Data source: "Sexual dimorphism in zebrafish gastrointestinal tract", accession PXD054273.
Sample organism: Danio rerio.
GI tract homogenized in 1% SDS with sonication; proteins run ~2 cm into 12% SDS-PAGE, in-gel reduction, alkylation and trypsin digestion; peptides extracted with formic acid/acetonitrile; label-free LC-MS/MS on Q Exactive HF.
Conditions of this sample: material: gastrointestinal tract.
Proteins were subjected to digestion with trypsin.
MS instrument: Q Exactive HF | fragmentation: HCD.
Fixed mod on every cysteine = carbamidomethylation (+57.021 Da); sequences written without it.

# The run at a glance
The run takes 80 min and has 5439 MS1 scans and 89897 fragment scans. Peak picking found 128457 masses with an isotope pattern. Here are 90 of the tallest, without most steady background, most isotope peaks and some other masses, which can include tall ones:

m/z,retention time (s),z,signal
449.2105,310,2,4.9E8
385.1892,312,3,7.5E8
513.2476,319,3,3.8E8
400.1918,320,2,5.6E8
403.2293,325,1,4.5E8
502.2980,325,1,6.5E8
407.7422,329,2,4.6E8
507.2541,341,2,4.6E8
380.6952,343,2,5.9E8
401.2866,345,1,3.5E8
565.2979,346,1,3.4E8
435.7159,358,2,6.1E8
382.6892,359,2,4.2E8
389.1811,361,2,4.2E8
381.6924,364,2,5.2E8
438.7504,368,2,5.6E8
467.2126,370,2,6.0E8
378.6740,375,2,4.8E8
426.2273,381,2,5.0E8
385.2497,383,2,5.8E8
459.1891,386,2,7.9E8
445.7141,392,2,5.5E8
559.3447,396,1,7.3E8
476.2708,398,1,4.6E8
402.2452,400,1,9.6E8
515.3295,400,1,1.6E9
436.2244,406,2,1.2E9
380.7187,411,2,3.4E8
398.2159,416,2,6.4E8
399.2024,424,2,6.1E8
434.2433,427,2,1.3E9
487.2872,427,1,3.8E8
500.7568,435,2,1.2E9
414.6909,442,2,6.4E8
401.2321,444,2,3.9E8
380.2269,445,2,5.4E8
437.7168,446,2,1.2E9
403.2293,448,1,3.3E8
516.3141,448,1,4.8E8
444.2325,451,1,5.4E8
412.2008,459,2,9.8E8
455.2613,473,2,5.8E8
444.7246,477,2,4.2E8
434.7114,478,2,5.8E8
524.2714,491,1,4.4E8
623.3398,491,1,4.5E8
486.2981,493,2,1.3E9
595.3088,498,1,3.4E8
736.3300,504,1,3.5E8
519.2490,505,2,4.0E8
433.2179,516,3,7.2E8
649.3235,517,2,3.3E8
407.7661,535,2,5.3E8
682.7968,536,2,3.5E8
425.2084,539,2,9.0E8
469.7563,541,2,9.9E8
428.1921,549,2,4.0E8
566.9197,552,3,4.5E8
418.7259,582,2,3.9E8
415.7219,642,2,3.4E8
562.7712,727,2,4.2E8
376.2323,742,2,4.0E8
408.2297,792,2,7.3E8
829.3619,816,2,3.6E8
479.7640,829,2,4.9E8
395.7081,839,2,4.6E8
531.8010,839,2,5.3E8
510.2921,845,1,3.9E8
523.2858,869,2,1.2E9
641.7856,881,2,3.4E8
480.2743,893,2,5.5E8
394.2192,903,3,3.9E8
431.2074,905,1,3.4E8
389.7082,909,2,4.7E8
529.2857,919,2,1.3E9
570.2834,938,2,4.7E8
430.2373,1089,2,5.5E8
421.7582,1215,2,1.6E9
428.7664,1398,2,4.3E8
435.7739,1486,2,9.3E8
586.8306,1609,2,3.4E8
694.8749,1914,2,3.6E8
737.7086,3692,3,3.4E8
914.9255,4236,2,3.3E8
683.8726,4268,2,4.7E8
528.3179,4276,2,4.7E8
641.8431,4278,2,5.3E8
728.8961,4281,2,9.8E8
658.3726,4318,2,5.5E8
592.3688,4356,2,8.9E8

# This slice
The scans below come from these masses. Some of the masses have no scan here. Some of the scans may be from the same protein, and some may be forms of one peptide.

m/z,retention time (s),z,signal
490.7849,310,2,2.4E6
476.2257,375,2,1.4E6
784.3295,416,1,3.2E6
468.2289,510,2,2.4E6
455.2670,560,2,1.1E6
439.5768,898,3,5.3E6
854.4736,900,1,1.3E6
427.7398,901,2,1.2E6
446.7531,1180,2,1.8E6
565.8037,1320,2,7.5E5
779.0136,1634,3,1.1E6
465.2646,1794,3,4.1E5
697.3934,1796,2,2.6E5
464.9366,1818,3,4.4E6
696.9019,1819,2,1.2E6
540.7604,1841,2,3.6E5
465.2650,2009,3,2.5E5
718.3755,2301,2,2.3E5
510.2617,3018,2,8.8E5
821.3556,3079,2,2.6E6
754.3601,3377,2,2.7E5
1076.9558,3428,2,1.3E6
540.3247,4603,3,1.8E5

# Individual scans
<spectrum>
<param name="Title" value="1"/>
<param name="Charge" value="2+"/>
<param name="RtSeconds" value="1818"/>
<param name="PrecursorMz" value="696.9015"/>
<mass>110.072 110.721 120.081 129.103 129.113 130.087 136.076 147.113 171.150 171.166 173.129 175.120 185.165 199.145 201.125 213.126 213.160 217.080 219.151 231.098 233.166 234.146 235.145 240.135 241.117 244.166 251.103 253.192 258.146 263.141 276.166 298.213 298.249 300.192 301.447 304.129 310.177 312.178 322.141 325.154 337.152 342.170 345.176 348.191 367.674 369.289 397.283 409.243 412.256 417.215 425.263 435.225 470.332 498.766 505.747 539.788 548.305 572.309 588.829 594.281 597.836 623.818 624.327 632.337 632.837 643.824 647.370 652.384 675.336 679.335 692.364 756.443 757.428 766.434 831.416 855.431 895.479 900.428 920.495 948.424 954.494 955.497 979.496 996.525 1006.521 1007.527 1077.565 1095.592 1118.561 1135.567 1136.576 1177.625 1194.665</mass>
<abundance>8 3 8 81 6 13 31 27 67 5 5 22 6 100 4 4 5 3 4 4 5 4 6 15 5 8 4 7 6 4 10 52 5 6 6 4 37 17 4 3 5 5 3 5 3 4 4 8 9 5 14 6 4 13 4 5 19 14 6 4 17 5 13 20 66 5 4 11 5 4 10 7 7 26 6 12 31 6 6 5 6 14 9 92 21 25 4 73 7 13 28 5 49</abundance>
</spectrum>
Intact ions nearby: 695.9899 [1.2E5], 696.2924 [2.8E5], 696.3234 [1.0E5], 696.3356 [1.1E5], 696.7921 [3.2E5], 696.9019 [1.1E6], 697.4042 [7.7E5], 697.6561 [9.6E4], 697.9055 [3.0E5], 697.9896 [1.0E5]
Sequence: VVVVTENNIIHR
Match confidence: confident
Other possibilities: none found
Source protein: Serine/threonine-protein phosphatase CPPED1 (cpped1, Q5U3W0)
Ions assigned:
b2 199.145
y8 996.525
y9 1095.592
a2 171.150
b3 298.213
y10 1194.665
y7 895.479
y6 766.434
y1 175.120
y9 2+ 548.305
y2 312.178
y10 2+ 597.836
y3 425.263
y8 2+ 498.766
y5 652.384
y8-NH3 979.496
immonium H 110.072
y10-H2O 2+ 588.829
immonium R 129.113
internal VVT 300.192
y10-NH3 1177.625
y9-NH3 2+ 539.788
internal VT-CO 173.129
b4 397.283
y11 2+ 647.370
internal TE 231.098
internal VT 201.125
a4 369.289

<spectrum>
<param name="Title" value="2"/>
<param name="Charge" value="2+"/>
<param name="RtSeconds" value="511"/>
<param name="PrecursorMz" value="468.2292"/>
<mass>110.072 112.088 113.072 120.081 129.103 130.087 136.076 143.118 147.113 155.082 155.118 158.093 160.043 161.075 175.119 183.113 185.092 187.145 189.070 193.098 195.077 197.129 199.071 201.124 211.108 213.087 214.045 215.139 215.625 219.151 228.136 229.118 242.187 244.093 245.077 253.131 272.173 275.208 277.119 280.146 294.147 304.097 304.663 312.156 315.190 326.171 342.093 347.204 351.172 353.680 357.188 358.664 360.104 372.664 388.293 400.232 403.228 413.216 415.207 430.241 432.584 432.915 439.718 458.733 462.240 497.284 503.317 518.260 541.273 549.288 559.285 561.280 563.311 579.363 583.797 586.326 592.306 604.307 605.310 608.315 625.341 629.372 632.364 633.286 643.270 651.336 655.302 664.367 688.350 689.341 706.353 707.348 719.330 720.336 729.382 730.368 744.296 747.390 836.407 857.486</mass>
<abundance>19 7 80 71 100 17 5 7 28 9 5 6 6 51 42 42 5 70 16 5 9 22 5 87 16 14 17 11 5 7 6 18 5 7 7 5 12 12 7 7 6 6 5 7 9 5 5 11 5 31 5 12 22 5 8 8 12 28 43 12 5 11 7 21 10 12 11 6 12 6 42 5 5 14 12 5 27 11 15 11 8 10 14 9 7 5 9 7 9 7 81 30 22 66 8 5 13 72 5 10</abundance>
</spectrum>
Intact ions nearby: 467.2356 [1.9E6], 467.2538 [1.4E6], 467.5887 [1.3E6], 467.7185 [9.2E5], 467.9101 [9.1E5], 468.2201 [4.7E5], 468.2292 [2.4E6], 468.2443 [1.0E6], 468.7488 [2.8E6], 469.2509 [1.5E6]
Sequence: GMDEDLKK
Match confidence: probable
Other possibilities: none found
Source protein: Serine/threonine-protein phosphatase CPPED1 (cpped1, Q5U3W0)
Ions assigned:
y1-H2O 129.103
y6 747.390
a2 161.075
y1 147.113
y1-NH3 130.087
b2 189.070
y5 632.364
y2 275.208
y4 503.317
y6-H2O 729.382
y3 388.293
y7 2+ 439.718
b3 304.097
y6-NH3 730.368

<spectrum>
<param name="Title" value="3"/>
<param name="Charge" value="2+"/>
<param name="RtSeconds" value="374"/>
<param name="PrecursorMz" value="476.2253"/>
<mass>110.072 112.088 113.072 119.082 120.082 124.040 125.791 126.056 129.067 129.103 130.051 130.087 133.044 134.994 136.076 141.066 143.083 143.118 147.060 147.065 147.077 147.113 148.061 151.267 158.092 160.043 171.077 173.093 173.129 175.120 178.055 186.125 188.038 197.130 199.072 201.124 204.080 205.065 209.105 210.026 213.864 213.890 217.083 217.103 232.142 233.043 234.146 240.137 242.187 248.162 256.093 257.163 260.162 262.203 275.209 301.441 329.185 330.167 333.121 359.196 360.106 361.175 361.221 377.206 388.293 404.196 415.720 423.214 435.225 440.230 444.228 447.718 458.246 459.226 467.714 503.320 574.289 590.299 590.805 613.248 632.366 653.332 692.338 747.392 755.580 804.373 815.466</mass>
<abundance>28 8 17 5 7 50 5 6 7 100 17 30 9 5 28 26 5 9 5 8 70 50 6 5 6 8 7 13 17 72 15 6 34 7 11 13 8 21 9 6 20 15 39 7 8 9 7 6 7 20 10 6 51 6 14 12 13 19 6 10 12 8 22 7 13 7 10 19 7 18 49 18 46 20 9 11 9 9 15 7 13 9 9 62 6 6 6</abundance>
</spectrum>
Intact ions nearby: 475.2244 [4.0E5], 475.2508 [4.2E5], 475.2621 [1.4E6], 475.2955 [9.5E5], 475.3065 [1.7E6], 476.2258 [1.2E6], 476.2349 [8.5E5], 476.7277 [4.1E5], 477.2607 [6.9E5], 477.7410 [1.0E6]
Against scan 2, this peptide measures about 15.99 Da heavier. The peaks in common include that scan's y1, y2, y3, y4, y5 and y6. Moved by the same mass, divided by the ion's charge: that scan's b2 to 205.065, y7 2+ to 447.718.
Sequence: GM(ox)DEDLKK
Match confidence: confident
Other possibilities: none found
Source protein: Serine/threonine-protein phosphatase CPPED1 (cpped1, Q5U3W0)
Ions assigned:
y1-H2O 129.103
y6 747.392
y1 147.113
precursor-CH4SO 2+ 444.228
y1-NH3 130.087
b2-CH4SO 141.066
b2 205.065
y7 2+ 447.718
y2 275.209
y3 388.293
y5 632.366
y4 503.320
y7-CH4SO 2+ 415.720
b3-CH4SO 256.093
precursor-NH3 2+ 467.714
b6-CH4SO 613.248

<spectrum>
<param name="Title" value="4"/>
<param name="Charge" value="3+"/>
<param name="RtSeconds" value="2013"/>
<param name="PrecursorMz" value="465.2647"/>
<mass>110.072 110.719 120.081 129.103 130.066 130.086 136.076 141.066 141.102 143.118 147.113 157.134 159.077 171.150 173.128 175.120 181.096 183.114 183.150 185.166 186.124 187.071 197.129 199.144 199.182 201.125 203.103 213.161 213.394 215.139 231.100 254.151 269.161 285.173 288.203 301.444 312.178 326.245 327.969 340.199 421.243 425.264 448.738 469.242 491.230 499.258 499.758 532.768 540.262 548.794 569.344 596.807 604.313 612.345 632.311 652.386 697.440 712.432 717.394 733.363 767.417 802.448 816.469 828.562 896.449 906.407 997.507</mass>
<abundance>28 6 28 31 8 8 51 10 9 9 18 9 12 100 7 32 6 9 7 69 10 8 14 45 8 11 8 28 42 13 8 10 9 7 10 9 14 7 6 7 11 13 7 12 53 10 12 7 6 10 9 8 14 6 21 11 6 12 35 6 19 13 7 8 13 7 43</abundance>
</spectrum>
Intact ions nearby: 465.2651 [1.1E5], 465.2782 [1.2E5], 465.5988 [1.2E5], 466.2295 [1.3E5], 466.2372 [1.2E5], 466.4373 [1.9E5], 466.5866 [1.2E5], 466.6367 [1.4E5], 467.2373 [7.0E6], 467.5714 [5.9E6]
Against scan 1, this peptide measures about 0.98 Da heavier. Shared peaks include that scan's b2, y1, y2, y3 and y5. Moved by the same mass, divided by the ion's charge: scan 1's y6 to 767.417, y7 to 896.449, y8 to 997.507, y8 2+ to 499.258, y9 2+ to 548.794.
Sequence: VVVVTEN(deam)NIIHR
Match confidence: probable
Other possibilities: VVVVTENN(deam)IIHR [unlikely]
Source protein: Serine/threonine-protein phosphatase CPPED1 (cpped1, Q5U3W0)
Ions assigned for the first candidate:
a2 171.150
b2 199.144
y8 997.507
y1 175.120
immonium H 110.072
y6 767.417
y2 312.178
y7 896.449
y3 425.264
y5 652.386
y9 2+ 548.794
y8 2+ 499.258
y7 2+ 448.738

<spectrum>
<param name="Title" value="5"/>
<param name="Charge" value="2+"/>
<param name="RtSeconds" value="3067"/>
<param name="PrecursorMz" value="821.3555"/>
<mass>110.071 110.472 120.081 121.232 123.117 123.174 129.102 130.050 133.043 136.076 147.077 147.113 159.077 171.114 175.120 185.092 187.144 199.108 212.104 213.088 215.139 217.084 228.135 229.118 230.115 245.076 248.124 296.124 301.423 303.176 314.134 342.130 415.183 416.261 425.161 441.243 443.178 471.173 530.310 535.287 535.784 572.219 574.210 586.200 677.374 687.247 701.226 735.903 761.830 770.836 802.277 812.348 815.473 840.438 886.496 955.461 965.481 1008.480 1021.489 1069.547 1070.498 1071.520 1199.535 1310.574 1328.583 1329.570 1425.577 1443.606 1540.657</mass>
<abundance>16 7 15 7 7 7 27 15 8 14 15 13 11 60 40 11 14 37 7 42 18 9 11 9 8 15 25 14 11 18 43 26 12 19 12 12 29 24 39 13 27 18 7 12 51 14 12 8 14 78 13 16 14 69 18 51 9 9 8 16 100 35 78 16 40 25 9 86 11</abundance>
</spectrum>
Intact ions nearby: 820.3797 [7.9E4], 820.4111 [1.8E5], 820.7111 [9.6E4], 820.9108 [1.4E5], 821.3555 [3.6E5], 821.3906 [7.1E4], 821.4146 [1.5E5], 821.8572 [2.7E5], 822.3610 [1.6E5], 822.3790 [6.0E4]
Sequence: TPDEEDDYFNLQR
Match confidence: confident
Other possibilities: none found
Source protein: Serine/threonine-protein phosphatase CPPED1 (cpped1, Q5U3W0)
Ions assigned:
y8 1070.498
y11 1443.606
y12 2+ 770.836
y9 1199.535
y6 840.438
a2 171.114
y5 677.374
y7 955.461
b3 314.134
internal PD 213.088
y1 175.120
y10 1328.583
y4 530.310
b2 199.108
b4 443.178
internal PDE 342.130
internal PDEE 471.173
y3 416.261
b5 572.219
y2 303.176
precursor-H2O 2+ 812.348
y10-H2O 1310.574
internal DE 245.076
immonium F 120.081
y12-H2O 2+ 761.830
b6 687.247
b3-H2O 296.124
immonium Y 136.076
b7 802.277
internal PDEEDD 701.226
a4 415.183
internal PDEED 586.200
b4-H2O 425.161
internal NL 228.135
y12 1540.657
internal PD-CO 185.092
internal DE-CO 217.084
y11-H2O 1425.577

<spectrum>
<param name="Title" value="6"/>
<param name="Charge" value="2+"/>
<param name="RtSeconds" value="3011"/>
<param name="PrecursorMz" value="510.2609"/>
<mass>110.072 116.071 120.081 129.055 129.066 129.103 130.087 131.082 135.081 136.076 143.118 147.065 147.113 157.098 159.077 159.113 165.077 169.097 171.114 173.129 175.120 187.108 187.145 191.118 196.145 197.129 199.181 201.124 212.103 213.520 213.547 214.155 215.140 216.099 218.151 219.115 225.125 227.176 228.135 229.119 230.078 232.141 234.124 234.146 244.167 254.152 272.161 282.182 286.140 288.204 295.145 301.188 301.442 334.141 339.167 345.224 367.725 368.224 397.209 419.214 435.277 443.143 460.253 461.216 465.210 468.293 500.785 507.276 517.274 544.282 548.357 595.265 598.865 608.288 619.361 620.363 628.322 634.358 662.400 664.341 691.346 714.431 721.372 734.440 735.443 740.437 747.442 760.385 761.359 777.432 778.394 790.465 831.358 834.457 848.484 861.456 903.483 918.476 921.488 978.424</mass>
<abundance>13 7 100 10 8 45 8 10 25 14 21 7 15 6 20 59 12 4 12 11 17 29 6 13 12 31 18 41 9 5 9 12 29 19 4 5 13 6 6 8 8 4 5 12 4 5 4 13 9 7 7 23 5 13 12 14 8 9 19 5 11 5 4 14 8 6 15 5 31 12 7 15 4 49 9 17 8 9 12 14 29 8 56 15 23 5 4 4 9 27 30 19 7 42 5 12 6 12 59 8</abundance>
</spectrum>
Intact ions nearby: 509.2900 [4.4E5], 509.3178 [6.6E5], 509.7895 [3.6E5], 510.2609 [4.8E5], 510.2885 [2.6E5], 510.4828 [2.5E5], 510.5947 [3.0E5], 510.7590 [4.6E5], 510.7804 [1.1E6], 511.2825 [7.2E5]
Sequence: TGGIFFYSK
Match confidence: probable
Other possibilities: none found
Source protein: Calcium-activated chloride channel regulator 1 isoform X1 (clca1, A0AB32T148)
Ions assigned:
immonium F 120.081
y1-H2O 129.103
y5 691.346
b2 159.077
b3 216.099
y3 397.209
y1 147.113
immonium Y 136.076
y2 234.146
y4 544.282
y7 861.456
y8 918.476
a2 131.082
y1-NH3 130.087
Probable co-eluting peptide: VSLLFCGPK (2+, m/z 510.78): b2 187.108, y2 244.167, y3 301.188, y4 461.216, y5 608.288, y6 721.372, y7 834.457, y8 921.488

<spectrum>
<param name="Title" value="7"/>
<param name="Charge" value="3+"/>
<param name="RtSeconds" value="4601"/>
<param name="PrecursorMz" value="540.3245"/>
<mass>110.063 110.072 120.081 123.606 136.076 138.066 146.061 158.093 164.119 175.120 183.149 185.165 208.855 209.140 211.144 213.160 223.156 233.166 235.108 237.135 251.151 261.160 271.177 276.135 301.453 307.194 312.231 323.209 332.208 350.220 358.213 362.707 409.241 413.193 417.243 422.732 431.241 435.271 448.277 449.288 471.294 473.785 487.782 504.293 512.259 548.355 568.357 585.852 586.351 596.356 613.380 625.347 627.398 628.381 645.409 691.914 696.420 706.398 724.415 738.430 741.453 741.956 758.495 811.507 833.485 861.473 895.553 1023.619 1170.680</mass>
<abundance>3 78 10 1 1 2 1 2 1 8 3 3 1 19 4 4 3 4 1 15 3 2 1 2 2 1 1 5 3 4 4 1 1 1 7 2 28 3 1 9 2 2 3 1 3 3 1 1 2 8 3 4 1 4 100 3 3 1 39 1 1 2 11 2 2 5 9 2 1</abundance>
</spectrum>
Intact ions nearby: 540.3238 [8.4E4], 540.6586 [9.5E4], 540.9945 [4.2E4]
Sequence: HVLVFQHIPLFLR
Match confidence: confident
Other possibilities: none found
Source protein: Serine/threonine-protein phosphatase CPPED1 (cpped1, Q5U3W0)
Ions assigned:
y5 645.409
immonium H 110.072
b6 724.415
b7 2+ 431.241
a2 209.140
b2 237.135
y6 758.495
immonium F 120.081
b4 449.288
y7 895.553
y1 175.120
b5 596.356
b7 861.473
y5 2+ 323.209
y5-NH3 628.381
internal PLF 358.213
internal VL 213.160
internal LF-CO 233.166
internal IP 211.144
b3 350.220
y4 548.355
internal VL-CO 185.165
internal HI 251.151
internal HI-CO 223.156
b3-H2O 332.208
a6 696.420
internal IP-CO 183.149
b8 2+ 487.782
y3 435.271
y11 2+ 691.914
internal VFQH 512.259
internal IPLF 471.294
internal LF 261.160
b7-NH3 2+ 422.732
a7 833.485
y1-NH3 158.093
y12 2+ 13C 741.956
y8 1023.619
internal FQ 276.135
y9 1170.680
y7 2+ 448.277
internal FQH 413.193
b6-H2O 706.398
y2-NH3 271.177
y12 2+ 741.453
b6 2+ 362.707
internal VLV 312.231

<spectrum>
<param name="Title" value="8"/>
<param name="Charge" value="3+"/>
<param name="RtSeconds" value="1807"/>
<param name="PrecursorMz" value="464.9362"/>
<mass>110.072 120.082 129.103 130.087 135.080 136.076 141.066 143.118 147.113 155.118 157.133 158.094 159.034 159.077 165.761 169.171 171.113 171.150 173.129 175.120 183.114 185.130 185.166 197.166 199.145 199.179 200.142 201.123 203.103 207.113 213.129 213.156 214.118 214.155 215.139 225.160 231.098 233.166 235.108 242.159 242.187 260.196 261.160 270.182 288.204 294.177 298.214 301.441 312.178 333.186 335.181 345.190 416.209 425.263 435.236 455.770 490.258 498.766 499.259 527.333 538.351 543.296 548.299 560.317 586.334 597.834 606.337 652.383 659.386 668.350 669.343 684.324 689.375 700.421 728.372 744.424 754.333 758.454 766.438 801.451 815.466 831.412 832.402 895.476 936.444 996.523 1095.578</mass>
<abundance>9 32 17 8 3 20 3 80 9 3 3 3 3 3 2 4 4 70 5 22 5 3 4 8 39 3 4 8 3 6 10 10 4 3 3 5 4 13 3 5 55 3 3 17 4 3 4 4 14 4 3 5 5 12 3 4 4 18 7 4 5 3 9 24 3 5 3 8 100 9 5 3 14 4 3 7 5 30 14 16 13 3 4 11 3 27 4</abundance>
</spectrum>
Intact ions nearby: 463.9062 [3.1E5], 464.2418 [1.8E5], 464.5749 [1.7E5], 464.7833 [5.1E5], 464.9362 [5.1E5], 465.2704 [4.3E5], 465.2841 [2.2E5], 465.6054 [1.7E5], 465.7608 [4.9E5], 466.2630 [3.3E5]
The same neutral mass as scan 1, in a different charge state and at about the same time. Recurring here: scan 1's y3, y5, y6, y7, y8, y8 2+, y9 2+ and y10 2+.
Sequence: VVVVTENNIIHR
Match confidence: confident
Other possibilities: none found
Source protein: Serine/threonine-protein phosphatase CPPED1 (cpped1, Q5U3W0)
Ions assigned:
a2 171.150
b2 199.145
y8 996.523
y1 175.120
y8 2+ 498.766
y6 766.438
y2 312.178
y3 425.263
y7 895.476
immonium H 110.072
y9 2+ 548.299
y5 652.383
y10 2+ 597.834
y4 538.351
y8-NH3 2+ 490.258
b3 298.214
y1-NH3 158.094

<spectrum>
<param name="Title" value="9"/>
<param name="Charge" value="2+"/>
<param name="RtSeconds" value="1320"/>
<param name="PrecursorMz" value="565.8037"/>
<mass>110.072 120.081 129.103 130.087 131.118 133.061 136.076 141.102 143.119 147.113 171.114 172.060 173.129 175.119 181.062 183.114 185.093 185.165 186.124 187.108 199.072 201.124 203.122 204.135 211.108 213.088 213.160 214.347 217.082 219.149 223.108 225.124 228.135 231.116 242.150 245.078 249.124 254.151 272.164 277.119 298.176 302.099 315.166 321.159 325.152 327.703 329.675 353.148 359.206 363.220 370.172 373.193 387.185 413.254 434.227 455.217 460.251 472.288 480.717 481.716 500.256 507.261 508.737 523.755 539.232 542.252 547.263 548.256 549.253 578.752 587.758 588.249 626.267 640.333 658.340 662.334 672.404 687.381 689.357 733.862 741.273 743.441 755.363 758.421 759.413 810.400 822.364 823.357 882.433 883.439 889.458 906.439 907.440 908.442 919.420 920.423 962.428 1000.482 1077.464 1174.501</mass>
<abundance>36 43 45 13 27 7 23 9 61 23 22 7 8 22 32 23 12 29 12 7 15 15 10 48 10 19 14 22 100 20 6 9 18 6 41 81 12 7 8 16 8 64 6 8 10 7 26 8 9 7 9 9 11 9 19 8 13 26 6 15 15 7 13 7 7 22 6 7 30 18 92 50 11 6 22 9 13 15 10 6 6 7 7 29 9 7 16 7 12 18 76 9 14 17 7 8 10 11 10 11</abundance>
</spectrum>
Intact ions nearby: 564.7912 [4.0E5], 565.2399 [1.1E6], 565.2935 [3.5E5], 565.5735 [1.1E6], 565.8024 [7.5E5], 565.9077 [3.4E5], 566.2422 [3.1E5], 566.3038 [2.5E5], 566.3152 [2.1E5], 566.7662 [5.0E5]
Sequence: LQMAVQTPSR
Match confidence: probable
Other possibilities: none found
Source protein: Serine/threonine-protein phosphatase CPPED1 (cpped1, Q5U3W0)
Ions assigned:
y8 889.458
b2 242.150
y7 758.421
y1 175.119
y6 687.381
y9-H2O 2+ 500.256
y4 460.251
y9-NH3 1000.482
b2-NH3 225.124
b3 373.193
y3 359.206

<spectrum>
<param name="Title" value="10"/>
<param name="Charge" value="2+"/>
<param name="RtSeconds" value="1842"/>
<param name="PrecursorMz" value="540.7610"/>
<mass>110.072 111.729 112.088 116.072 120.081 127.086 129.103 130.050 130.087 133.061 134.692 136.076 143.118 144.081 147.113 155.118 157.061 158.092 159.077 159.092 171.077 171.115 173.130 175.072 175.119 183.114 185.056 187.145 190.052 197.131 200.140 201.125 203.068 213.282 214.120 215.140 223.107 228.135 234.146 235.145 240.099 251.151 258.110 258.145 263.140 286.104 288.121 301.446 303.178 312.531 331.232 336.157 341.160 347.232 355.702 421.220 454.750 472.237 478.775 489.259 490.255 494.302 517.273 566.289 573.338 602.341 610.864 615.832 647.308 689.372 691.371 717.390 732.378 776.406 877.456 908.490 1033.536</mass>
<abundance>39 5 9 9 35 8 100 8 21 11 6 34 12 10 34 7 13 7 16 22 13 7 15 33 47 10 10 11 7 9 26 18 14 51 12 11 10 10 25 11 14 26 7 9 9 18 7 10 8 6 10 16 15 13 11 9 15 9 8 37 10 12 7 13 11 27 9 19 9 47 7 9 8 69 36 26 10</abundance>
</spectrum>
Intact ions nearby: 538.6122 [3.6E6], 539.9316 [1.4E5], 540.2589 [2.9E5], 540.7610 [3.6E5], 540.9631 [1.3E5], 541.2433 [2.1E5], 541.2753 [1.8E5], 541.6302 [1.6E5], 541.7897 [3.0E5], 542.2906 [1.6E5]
Sequence: DSTSSLWQR as its M+1 isotope
Match confidence: confident
Other possibilities: none found
Source protein: Apolipoprotein C-IV (apoc4, B3DFS8)
Ions assigned:
y6 776.406
y1 175.119
y5 689.372
y3 489.259
y7 877.456
a2 175.072
y4 602.341
immonium W 159.092
b3-H2O 286.104
b2 203.068
b2-H2O 185.056
y3-NH3 472.237
immonium R-NH3 112.088
y2 303.178
y1-NH3 158.092

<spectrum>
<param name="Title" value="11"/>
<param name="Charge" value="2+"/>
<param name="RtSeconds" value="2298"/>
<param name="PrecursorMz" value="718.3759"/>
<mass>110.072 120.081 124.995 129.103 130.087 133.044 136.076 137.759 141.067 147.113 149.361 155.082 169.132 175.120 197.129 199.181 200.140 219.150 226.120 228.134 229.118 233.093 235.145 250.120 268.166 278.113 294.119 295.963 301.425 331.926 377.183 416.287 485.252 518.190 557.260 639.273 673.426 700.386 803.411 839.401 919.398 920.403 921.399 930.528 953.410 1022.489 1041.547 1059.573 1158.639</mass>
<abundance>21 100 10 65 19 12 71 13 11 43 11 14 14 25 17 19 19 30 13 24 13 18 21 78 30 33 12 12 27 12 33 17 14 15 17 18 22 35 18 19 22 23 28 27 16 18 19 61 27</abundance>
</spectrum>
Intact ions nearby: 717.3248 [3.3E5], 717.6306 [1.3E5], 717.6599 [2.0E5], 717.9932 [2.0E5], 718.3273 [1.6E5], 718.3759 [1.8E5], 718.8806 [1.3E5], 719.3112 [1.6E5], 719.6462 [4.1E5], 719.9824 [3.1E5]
Sequence: NYVEEQASVGIVK
Match confidence: confident
Other possibilities: none found
Source protein: Calcium-activated chloride channel regulator 1 isoform X1 (clca1, A0AB32T148)
Ions assigned:
a2 250.120
immonium Y 136.076
y1-H2O 129.103
y10 1059.573
y1 147.113
b2 278.113
b3 377.183
b8 921.399
y9 930.528
y11 1158.639
y7 673.426
y1-NH3 130.087
y4 416.287

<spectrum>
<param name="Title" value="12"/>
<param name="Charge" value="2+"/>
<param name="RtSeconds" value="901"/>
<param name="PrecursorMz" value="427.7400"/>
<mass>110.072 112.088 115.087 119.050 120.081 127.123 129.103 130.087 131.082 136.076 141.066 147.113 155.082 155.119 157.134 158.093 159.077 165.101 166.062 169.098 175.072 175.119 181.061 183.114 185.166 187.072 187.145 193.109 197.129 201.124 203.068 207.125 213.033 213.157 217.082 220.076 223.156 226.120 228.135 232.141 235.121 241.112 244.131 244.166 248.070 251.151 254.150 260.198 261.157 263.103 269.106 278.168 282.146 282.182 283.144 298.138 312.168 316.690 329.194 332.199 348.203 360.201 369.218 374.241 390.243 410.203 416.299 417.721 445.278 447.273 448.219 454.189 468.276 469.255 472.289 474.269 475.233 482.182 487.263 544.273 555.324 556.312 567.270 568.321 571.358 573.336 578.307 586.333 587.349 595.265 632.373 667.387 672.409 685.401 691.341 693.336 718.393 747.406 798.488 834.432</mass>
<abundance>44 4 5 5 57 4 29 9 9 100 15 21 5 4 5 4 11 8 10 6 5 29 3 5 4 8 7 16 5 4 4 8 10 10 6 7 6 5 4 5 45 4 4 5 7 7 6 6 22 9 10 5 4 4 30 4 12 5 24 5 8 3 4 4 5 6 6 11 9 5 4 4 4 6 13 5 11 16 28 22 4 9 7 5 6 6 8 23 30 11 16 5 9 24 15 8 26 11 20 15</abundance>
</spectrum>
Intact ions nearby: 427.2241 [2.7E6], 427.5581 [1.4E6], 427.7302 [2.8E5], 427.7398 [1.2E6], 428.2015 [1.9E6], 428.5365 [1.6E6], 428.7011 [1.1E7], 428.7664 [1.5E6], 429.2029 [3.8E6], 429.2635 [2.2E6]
Sequence: (pyro)-QAVQAINK
Match confidence: probable
Other possibilities: none found
Source protein: Serine/threonine-protein phosphatase CPPED1 (cpped1, Q5U3W0)
Ions assigned:
y1-H2O 129.103
y2 261.157
y1 147.113
b7-NH3 691.341
y4 445.278
y6 672.409
y5-NH3 556.312
y1-NH3 130.087
b4 410.203
y5 573.336
a3 254.150
a2 155.082
b3 282.146
y3 374.241
y2-NH3 244.131

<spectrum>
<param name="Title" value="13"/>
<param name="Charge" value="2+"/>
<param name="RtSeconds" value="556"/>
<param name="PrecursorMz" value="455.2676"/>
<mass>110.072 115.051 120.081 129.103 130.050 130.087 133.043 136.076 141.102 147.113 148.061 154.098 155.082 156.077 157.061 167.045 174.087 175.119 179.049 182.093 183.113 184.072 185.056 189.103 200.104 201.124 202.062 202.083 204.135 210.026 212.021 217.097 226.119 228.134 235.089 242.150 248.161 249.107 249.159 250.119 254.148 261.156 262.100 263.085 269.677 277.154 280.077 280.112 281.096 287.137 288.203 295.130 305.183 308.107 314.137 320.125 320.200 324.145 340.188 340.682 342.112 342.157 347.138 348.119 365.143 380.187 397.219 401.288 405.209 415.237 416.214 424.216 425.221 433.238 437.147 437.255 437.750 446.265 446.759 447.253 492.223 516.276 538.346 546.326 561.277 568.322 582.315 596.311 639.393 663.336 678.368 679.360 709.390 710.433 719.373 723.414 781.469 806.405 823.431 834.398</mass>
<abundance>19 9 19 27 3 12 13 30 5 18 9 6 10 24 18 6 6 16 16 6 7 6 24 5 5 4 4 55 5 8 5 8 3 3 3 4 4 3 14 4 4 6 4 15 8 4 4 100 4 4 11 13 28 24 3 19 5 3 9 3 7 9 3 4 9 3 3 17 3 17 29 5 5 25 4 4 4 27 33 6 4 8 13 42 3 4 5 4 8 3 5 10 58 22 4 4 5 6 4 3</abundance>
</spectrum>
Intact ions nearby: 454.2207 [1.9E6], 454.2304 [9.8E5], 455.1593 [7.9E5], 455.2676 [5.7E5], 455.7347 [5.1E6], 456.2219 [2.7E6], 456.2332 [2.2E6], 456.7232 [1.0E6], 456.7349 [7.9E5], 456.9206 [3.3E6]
Sequence: QAATHLLR
Match confidence: confident
Other possibilities: none found
Source protein: Calcium-activated chloride channel regulator 1 isoform X1 (clca1, A0AB32T148)
Ions assigned:
precursor-H2O 2+ 446.265
y6 710.433
immonium H 110.072
y3 401.288
y1 175.119
y4 538.346
y2 288.203
y5 639.393
y4 2+ 269.677
b2-H2O 182.093
y7 781.469
y5 2+ 320.200
b2 200.104
b5-NH3 492.223

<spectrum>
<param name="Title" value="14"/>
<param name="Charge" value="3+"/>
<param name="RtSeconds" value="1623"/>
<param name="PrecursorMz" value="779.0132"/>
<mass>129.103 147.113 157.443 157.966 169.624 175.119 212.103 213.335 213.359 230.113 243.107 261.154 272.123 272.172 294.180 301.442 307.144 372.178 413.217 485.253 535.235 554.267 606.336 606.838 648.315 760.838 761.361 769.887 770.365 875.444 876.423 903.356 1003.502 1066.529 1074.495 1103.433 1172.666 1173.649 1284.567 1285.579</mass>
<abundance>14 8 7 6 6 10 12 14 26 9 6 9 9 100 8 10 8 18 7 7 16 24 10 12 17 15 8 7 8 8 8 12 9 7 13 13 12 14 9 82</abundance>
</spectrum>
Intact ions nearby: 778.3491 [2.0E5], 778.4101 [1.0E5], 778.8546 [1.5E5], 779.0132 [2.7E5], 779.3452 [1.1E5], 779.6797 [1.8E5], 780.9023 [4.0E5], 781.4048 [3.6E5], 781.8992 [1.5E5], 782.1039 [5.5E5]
Sequence: ETEHNYEAETQQNIICNNK
Match confidence: probable
Other possibilities: none found
Source protein: Calcium-activated chloride channel regulator 1 isoform X1 (clca1, A0AB32T148)
Ions assigned:
y5 648.315
y4 535.235
y1-H2O 129.103
b9 1103.433
b7 903.356
y8 1003.502
y2 261.154
y7 875.444
y1 147.113

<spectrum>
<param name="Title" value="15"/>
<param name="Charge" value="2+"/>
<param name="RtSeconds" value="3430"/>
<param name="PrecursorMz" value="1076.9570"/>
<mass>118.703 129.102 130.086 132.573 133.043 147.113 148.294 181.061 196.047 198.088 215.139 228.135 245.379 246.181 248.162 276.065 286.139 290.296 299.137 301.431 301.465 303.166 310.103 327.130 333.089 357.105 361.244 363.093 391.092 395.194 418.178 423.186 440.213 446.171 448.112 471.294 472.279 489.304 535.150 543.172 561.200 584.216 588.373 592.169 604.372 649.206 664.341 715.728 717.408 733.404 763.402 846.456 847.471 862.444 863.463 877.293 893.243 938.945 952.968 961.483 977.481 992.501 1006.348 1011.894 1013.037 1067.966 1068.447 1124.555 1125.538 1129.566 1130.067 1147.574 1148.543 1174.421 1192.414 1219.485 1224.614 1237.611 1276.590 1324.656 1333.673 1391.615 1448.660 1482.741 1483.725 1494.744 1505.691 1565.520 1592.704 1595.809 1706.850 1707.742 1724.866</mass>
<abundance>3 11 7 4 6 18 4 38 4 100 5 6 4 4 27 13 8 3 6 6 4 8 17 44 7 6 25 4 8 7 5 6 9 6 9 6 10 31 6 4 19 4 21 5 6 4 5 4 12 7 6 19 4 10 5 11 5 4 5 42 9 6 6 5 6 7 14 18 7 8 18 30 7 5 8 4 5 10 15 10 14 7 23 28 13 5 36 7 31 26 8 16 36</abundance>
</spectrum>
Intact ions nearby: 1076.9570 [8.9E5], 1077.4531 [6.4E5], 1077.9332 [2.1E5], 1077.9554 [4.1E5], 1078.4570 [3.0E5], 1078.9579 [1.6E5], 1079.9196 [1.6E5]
Sequence: IGDCDSGGDEWDEEVQLTK
Match confidence: confident
Other possibilities: none found
Source protein: Serine/threonine-protein phosphatase CPPED1 (cpped1, Q5U3W0)
Ions assigned:
y8 961.483
y13 1505.691
y4 489.304
y14 1592.704
y9 1147.574
y2 248.162
y3 361.244
y12 1448.660
y5 588.373
y7 846.456
b5 561.200
y1 147.113
y15 1707.742
y10 1276.590
precursor-NH3 2+ 1068.447
internal DC 276.065
y6 717.408
y1-H2O 129.102
b9 877.293
y4-NH3 472.279
internal GDCD 448.112
y9-H2O 1129.566
b3 286.139
internal DCD 391.092
b11 1192.414
y1-NH3 130.086
y11 1391.615
b14 1565.520
internal GDC 333.089
precursor-H2O 2+ 1067.966
internal VQ 228.135
immonium C(cam) 133.043
y4-H2O 471.294
b4 446.171
b10 1006.348
b11-H2O 1174.421
internal LT 215.139
a4 418.178
y18-NH3 2+ 1011.894

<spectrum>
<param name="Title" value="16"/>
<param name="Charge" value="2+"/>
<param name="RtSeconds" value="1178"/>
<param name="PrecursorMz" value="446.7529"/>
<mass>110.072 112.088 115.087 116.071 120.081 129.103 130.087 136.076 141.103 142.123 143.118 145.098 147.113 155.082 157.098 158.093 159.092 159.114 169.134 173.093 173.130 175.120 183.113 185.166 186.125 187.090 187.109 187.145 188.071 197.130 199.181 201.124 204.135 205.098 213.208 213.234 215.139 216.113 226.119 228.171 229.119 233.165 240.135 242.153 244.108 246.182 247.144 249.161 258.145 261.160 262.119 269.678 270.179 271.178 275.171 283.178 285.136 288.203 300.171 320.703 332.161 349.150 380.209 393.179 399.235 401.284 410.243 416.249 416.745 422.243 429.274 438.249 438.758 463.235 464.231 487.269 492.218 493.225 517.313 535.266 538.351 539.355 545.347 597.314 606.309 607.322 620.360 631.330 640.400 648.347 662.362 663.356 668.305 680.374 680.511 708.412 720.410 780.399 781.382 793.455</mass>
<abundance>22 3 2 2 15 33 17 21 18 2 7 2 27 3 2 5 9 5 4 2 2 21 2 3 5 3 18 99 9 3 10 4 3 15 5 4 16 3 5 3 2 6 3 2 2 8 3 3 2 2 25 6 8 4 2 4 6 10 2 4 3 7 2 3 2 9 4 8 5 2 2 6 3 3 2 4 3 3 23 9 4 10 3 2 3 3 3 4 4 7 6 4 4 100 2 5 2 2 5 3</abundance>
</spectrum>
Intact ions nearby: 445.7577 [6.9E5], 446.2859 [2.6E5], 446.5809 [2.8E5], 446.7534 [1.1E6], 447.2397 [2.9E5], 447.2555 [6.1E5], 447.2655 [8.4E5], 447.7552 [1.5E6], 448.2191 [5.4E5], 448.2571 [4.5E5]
Compared with scan 13, the neutral mass is about 17.03 Da lighter. The peaks in common include that scan's y1, y2, y3, y4 and y4 2+.
Sequence: (pyro)-QAATHLLR
Match confidence: probable
Other possibilities: none found
Source protein: Calcium-activated chloride channel regulator 1 isoform X1 (clca1, A0AB32T148)
Ions assigned:
immonium H 110.072
y1 175.120
y2 288.203
y3 401.284
precursor-NH3 2+ 438.249
y4 2+ 269.678
y1-NH3 158.093
a3 226.119
y4 538.351
y2-NH3 271.178
b5 492.218
a2 155.082
immonium R-NH3 112.088
y4-NH3 2+ 261.160

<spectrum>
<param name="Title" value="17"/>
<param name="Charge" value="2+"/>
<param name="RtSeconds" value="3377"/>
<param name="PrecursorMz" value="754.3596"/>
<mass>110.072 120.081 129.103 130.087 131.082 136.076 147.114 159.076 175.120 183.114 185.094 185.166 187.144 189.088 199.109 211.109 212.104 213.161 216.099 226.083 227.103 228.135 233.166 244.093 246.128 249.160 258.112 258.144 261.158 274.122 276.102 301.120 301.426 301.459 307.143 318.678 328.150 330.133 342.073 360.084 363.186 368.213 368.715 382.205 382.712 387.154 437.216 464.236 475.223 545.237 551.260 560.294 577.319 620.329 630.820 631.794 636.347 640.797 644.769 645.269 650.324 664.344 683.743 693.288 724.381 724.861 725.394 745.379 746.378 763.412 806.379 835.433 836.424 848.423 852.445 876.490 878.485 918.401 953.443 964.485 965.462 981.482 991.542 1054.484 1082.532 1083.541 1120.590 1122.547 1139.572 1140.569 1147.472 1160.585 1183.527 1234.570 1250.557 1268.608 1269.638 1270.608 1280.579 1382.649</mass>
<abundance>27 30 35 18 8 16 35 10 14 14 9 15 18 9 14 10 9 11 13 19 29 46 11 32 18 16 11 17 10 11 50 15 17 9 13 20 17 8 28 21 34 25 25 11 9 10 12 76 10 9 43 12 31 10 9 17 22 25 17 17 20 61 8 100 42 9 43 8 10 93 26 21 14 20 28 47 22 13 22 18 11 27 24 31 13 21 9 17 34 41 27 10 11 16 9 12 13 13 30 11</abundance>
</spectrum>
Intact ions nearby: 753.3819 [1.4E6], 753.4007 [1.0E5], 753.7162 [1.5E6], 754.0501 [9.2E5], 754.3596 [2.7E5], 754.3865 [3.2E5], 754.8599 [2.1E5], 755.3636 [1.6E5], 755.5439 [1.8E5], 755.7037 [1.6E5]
Sequence: INPETFLPSSDCK
Match confidence: confident
Other possibilities: none found
Source protein: Calcium-activated chloride channel regulator 1 isoform X1 (clca1, A0AB32T148)
Ions assigned:
y6 693.288
b2 228.135
y1-H2O 129.103
y1 147.114
y9 1054.484
y11 1280.579
immonium F 120.081
y7 806.379
y11 2+ 640.797
y8 953.443
y1-NH3 130.087
y11-H2O 2+ 631.794
y2 307.143
y10 1183.527
b2-NH3 211.109
Probable co-eluting peptide: LGEHNIVINEGTEQFITSEK (3+, m/z 753.38): y3 363.186, b4 437.216, y4 464.236, b5 551.260, y5 577.319, b6 664.344, b7 763.412, y7 852.445, b8 876.490, y9 1082.532, y11 1268.608, y12 1382.649

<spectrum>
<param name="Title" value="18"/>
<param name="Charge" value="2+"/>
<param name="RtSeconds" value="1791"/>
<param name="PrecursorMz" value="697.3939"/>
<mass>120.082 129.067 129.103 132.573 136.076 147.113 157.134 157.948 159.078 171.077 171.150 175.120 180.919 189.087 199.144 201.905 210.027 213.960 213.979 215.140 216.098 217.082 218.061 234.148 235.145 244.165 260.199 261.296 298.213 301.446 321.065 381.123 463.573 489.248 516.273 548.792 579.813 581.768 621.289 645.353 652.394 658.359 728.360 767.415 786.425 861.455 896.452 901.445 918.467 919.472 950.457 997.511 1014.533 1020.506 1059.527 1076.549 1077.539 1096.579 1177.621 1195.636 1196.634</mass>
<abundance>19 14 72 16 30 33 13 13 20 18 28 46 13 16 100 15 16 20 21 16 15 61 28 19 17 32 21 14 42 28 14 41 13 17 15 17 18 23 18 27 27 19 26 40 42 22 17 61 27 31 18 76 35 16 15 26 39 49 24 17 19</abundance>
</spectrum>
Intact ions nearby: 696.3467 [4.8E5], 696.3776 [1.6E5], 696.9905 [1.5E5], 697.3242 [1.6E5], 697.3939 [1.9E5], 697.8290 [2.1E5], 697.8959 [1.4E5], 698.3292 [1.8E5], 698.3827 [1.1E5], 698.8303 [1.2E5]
The same neutral mass as scan 4, in a different charge state, but 4 min earlier. Recurring here: that scan's b2, y1, y5, y6, y7, y8 and y9 2+.
Sequence: VVVVTEN(deam)NIIHR
Match confidence: probable
Other possibilities: none found
Source protein: Serine/threonine-protein phosphatase CPPED1 (cpped1, Q5U3W0)
Ions assigned:
b2 199.144
y8 997.511
y9 1096.579
y1 175.120
b3 298.213
y6 767.415
a2 171.150
y5 652.394
y10-H2O 1177.621
y10 13C 1196.634
y9 2+ 548.792
y7 896.452
y10 1195.636

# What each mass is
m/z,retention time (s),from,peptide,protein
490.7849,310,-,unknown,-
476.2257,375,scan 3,GM(ox)DEDLKK,cpped1
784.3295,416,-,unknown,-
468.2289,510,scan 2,GMDEDLKK,cpped1
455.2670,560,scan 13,QAATHLLR,clca1
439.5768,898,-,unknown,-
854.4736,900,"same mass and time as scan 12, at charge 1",(pyro)-QAVQAINK,cpped1
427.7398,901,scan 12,(pyro)-QAVQAINK,cpped1
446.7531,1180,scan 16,(pyro)-QAATHLLR,clca1
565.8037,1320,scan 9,LQMAVQTPSR,cpped1
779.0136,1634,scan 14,ETEHNYEAETQQNIICNNK,clca1
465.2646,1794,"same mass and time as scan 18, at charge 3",VVVVTEN(deam)NIIHR,cpped1
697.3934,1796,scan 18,VVVVTEN(deam)NIIHR,cpped1
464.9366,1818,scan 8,VVVVTENNIIHR,cpped1
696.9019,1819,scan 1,VVVVTENNIIHR,cpped1
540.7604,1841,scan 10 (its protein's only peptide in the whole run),DSTSSLWQR as its M+1 isotope,apoc4 (rests on one peptide)
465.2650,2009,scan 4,VVVVTEN(deam)NIIHR (site uncertain),cpped1
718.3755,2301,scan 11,NYVEEQASVGIVK,clca1
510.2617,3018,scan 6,TGGIFFYSK,clca1
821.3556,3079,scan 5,TPDEEDDYFNLQR,cpped1
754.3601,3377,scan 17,INPETFLPSSDCK,clca1
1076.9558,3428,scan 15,IGDCDSGGDEWDEEVQLTK,cpped1
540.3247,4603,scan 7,HVLVFQHIPLFLR,cpped1

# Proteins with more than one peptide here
- Scans 1, 2, 3, 4, 5, 7, 8, 9, 12, 15 and 18: 7 peptides of Serine/threonine-protein phosphatase CPPED1 (cpped1, Q5U3W0). These scans cover residues 49-75, 187-222, 277-288 and 299-306 of its 309 residues.
- Scans 6, 11, 13, 14, 16 and 17: 5 peptides of Calcium-activated chloride channel regulator 1 isoform X1 (clca1, A0AB32T148). These scans cover residues 272-284, 312-330, 392-412 and 518-526 of its 974 residues.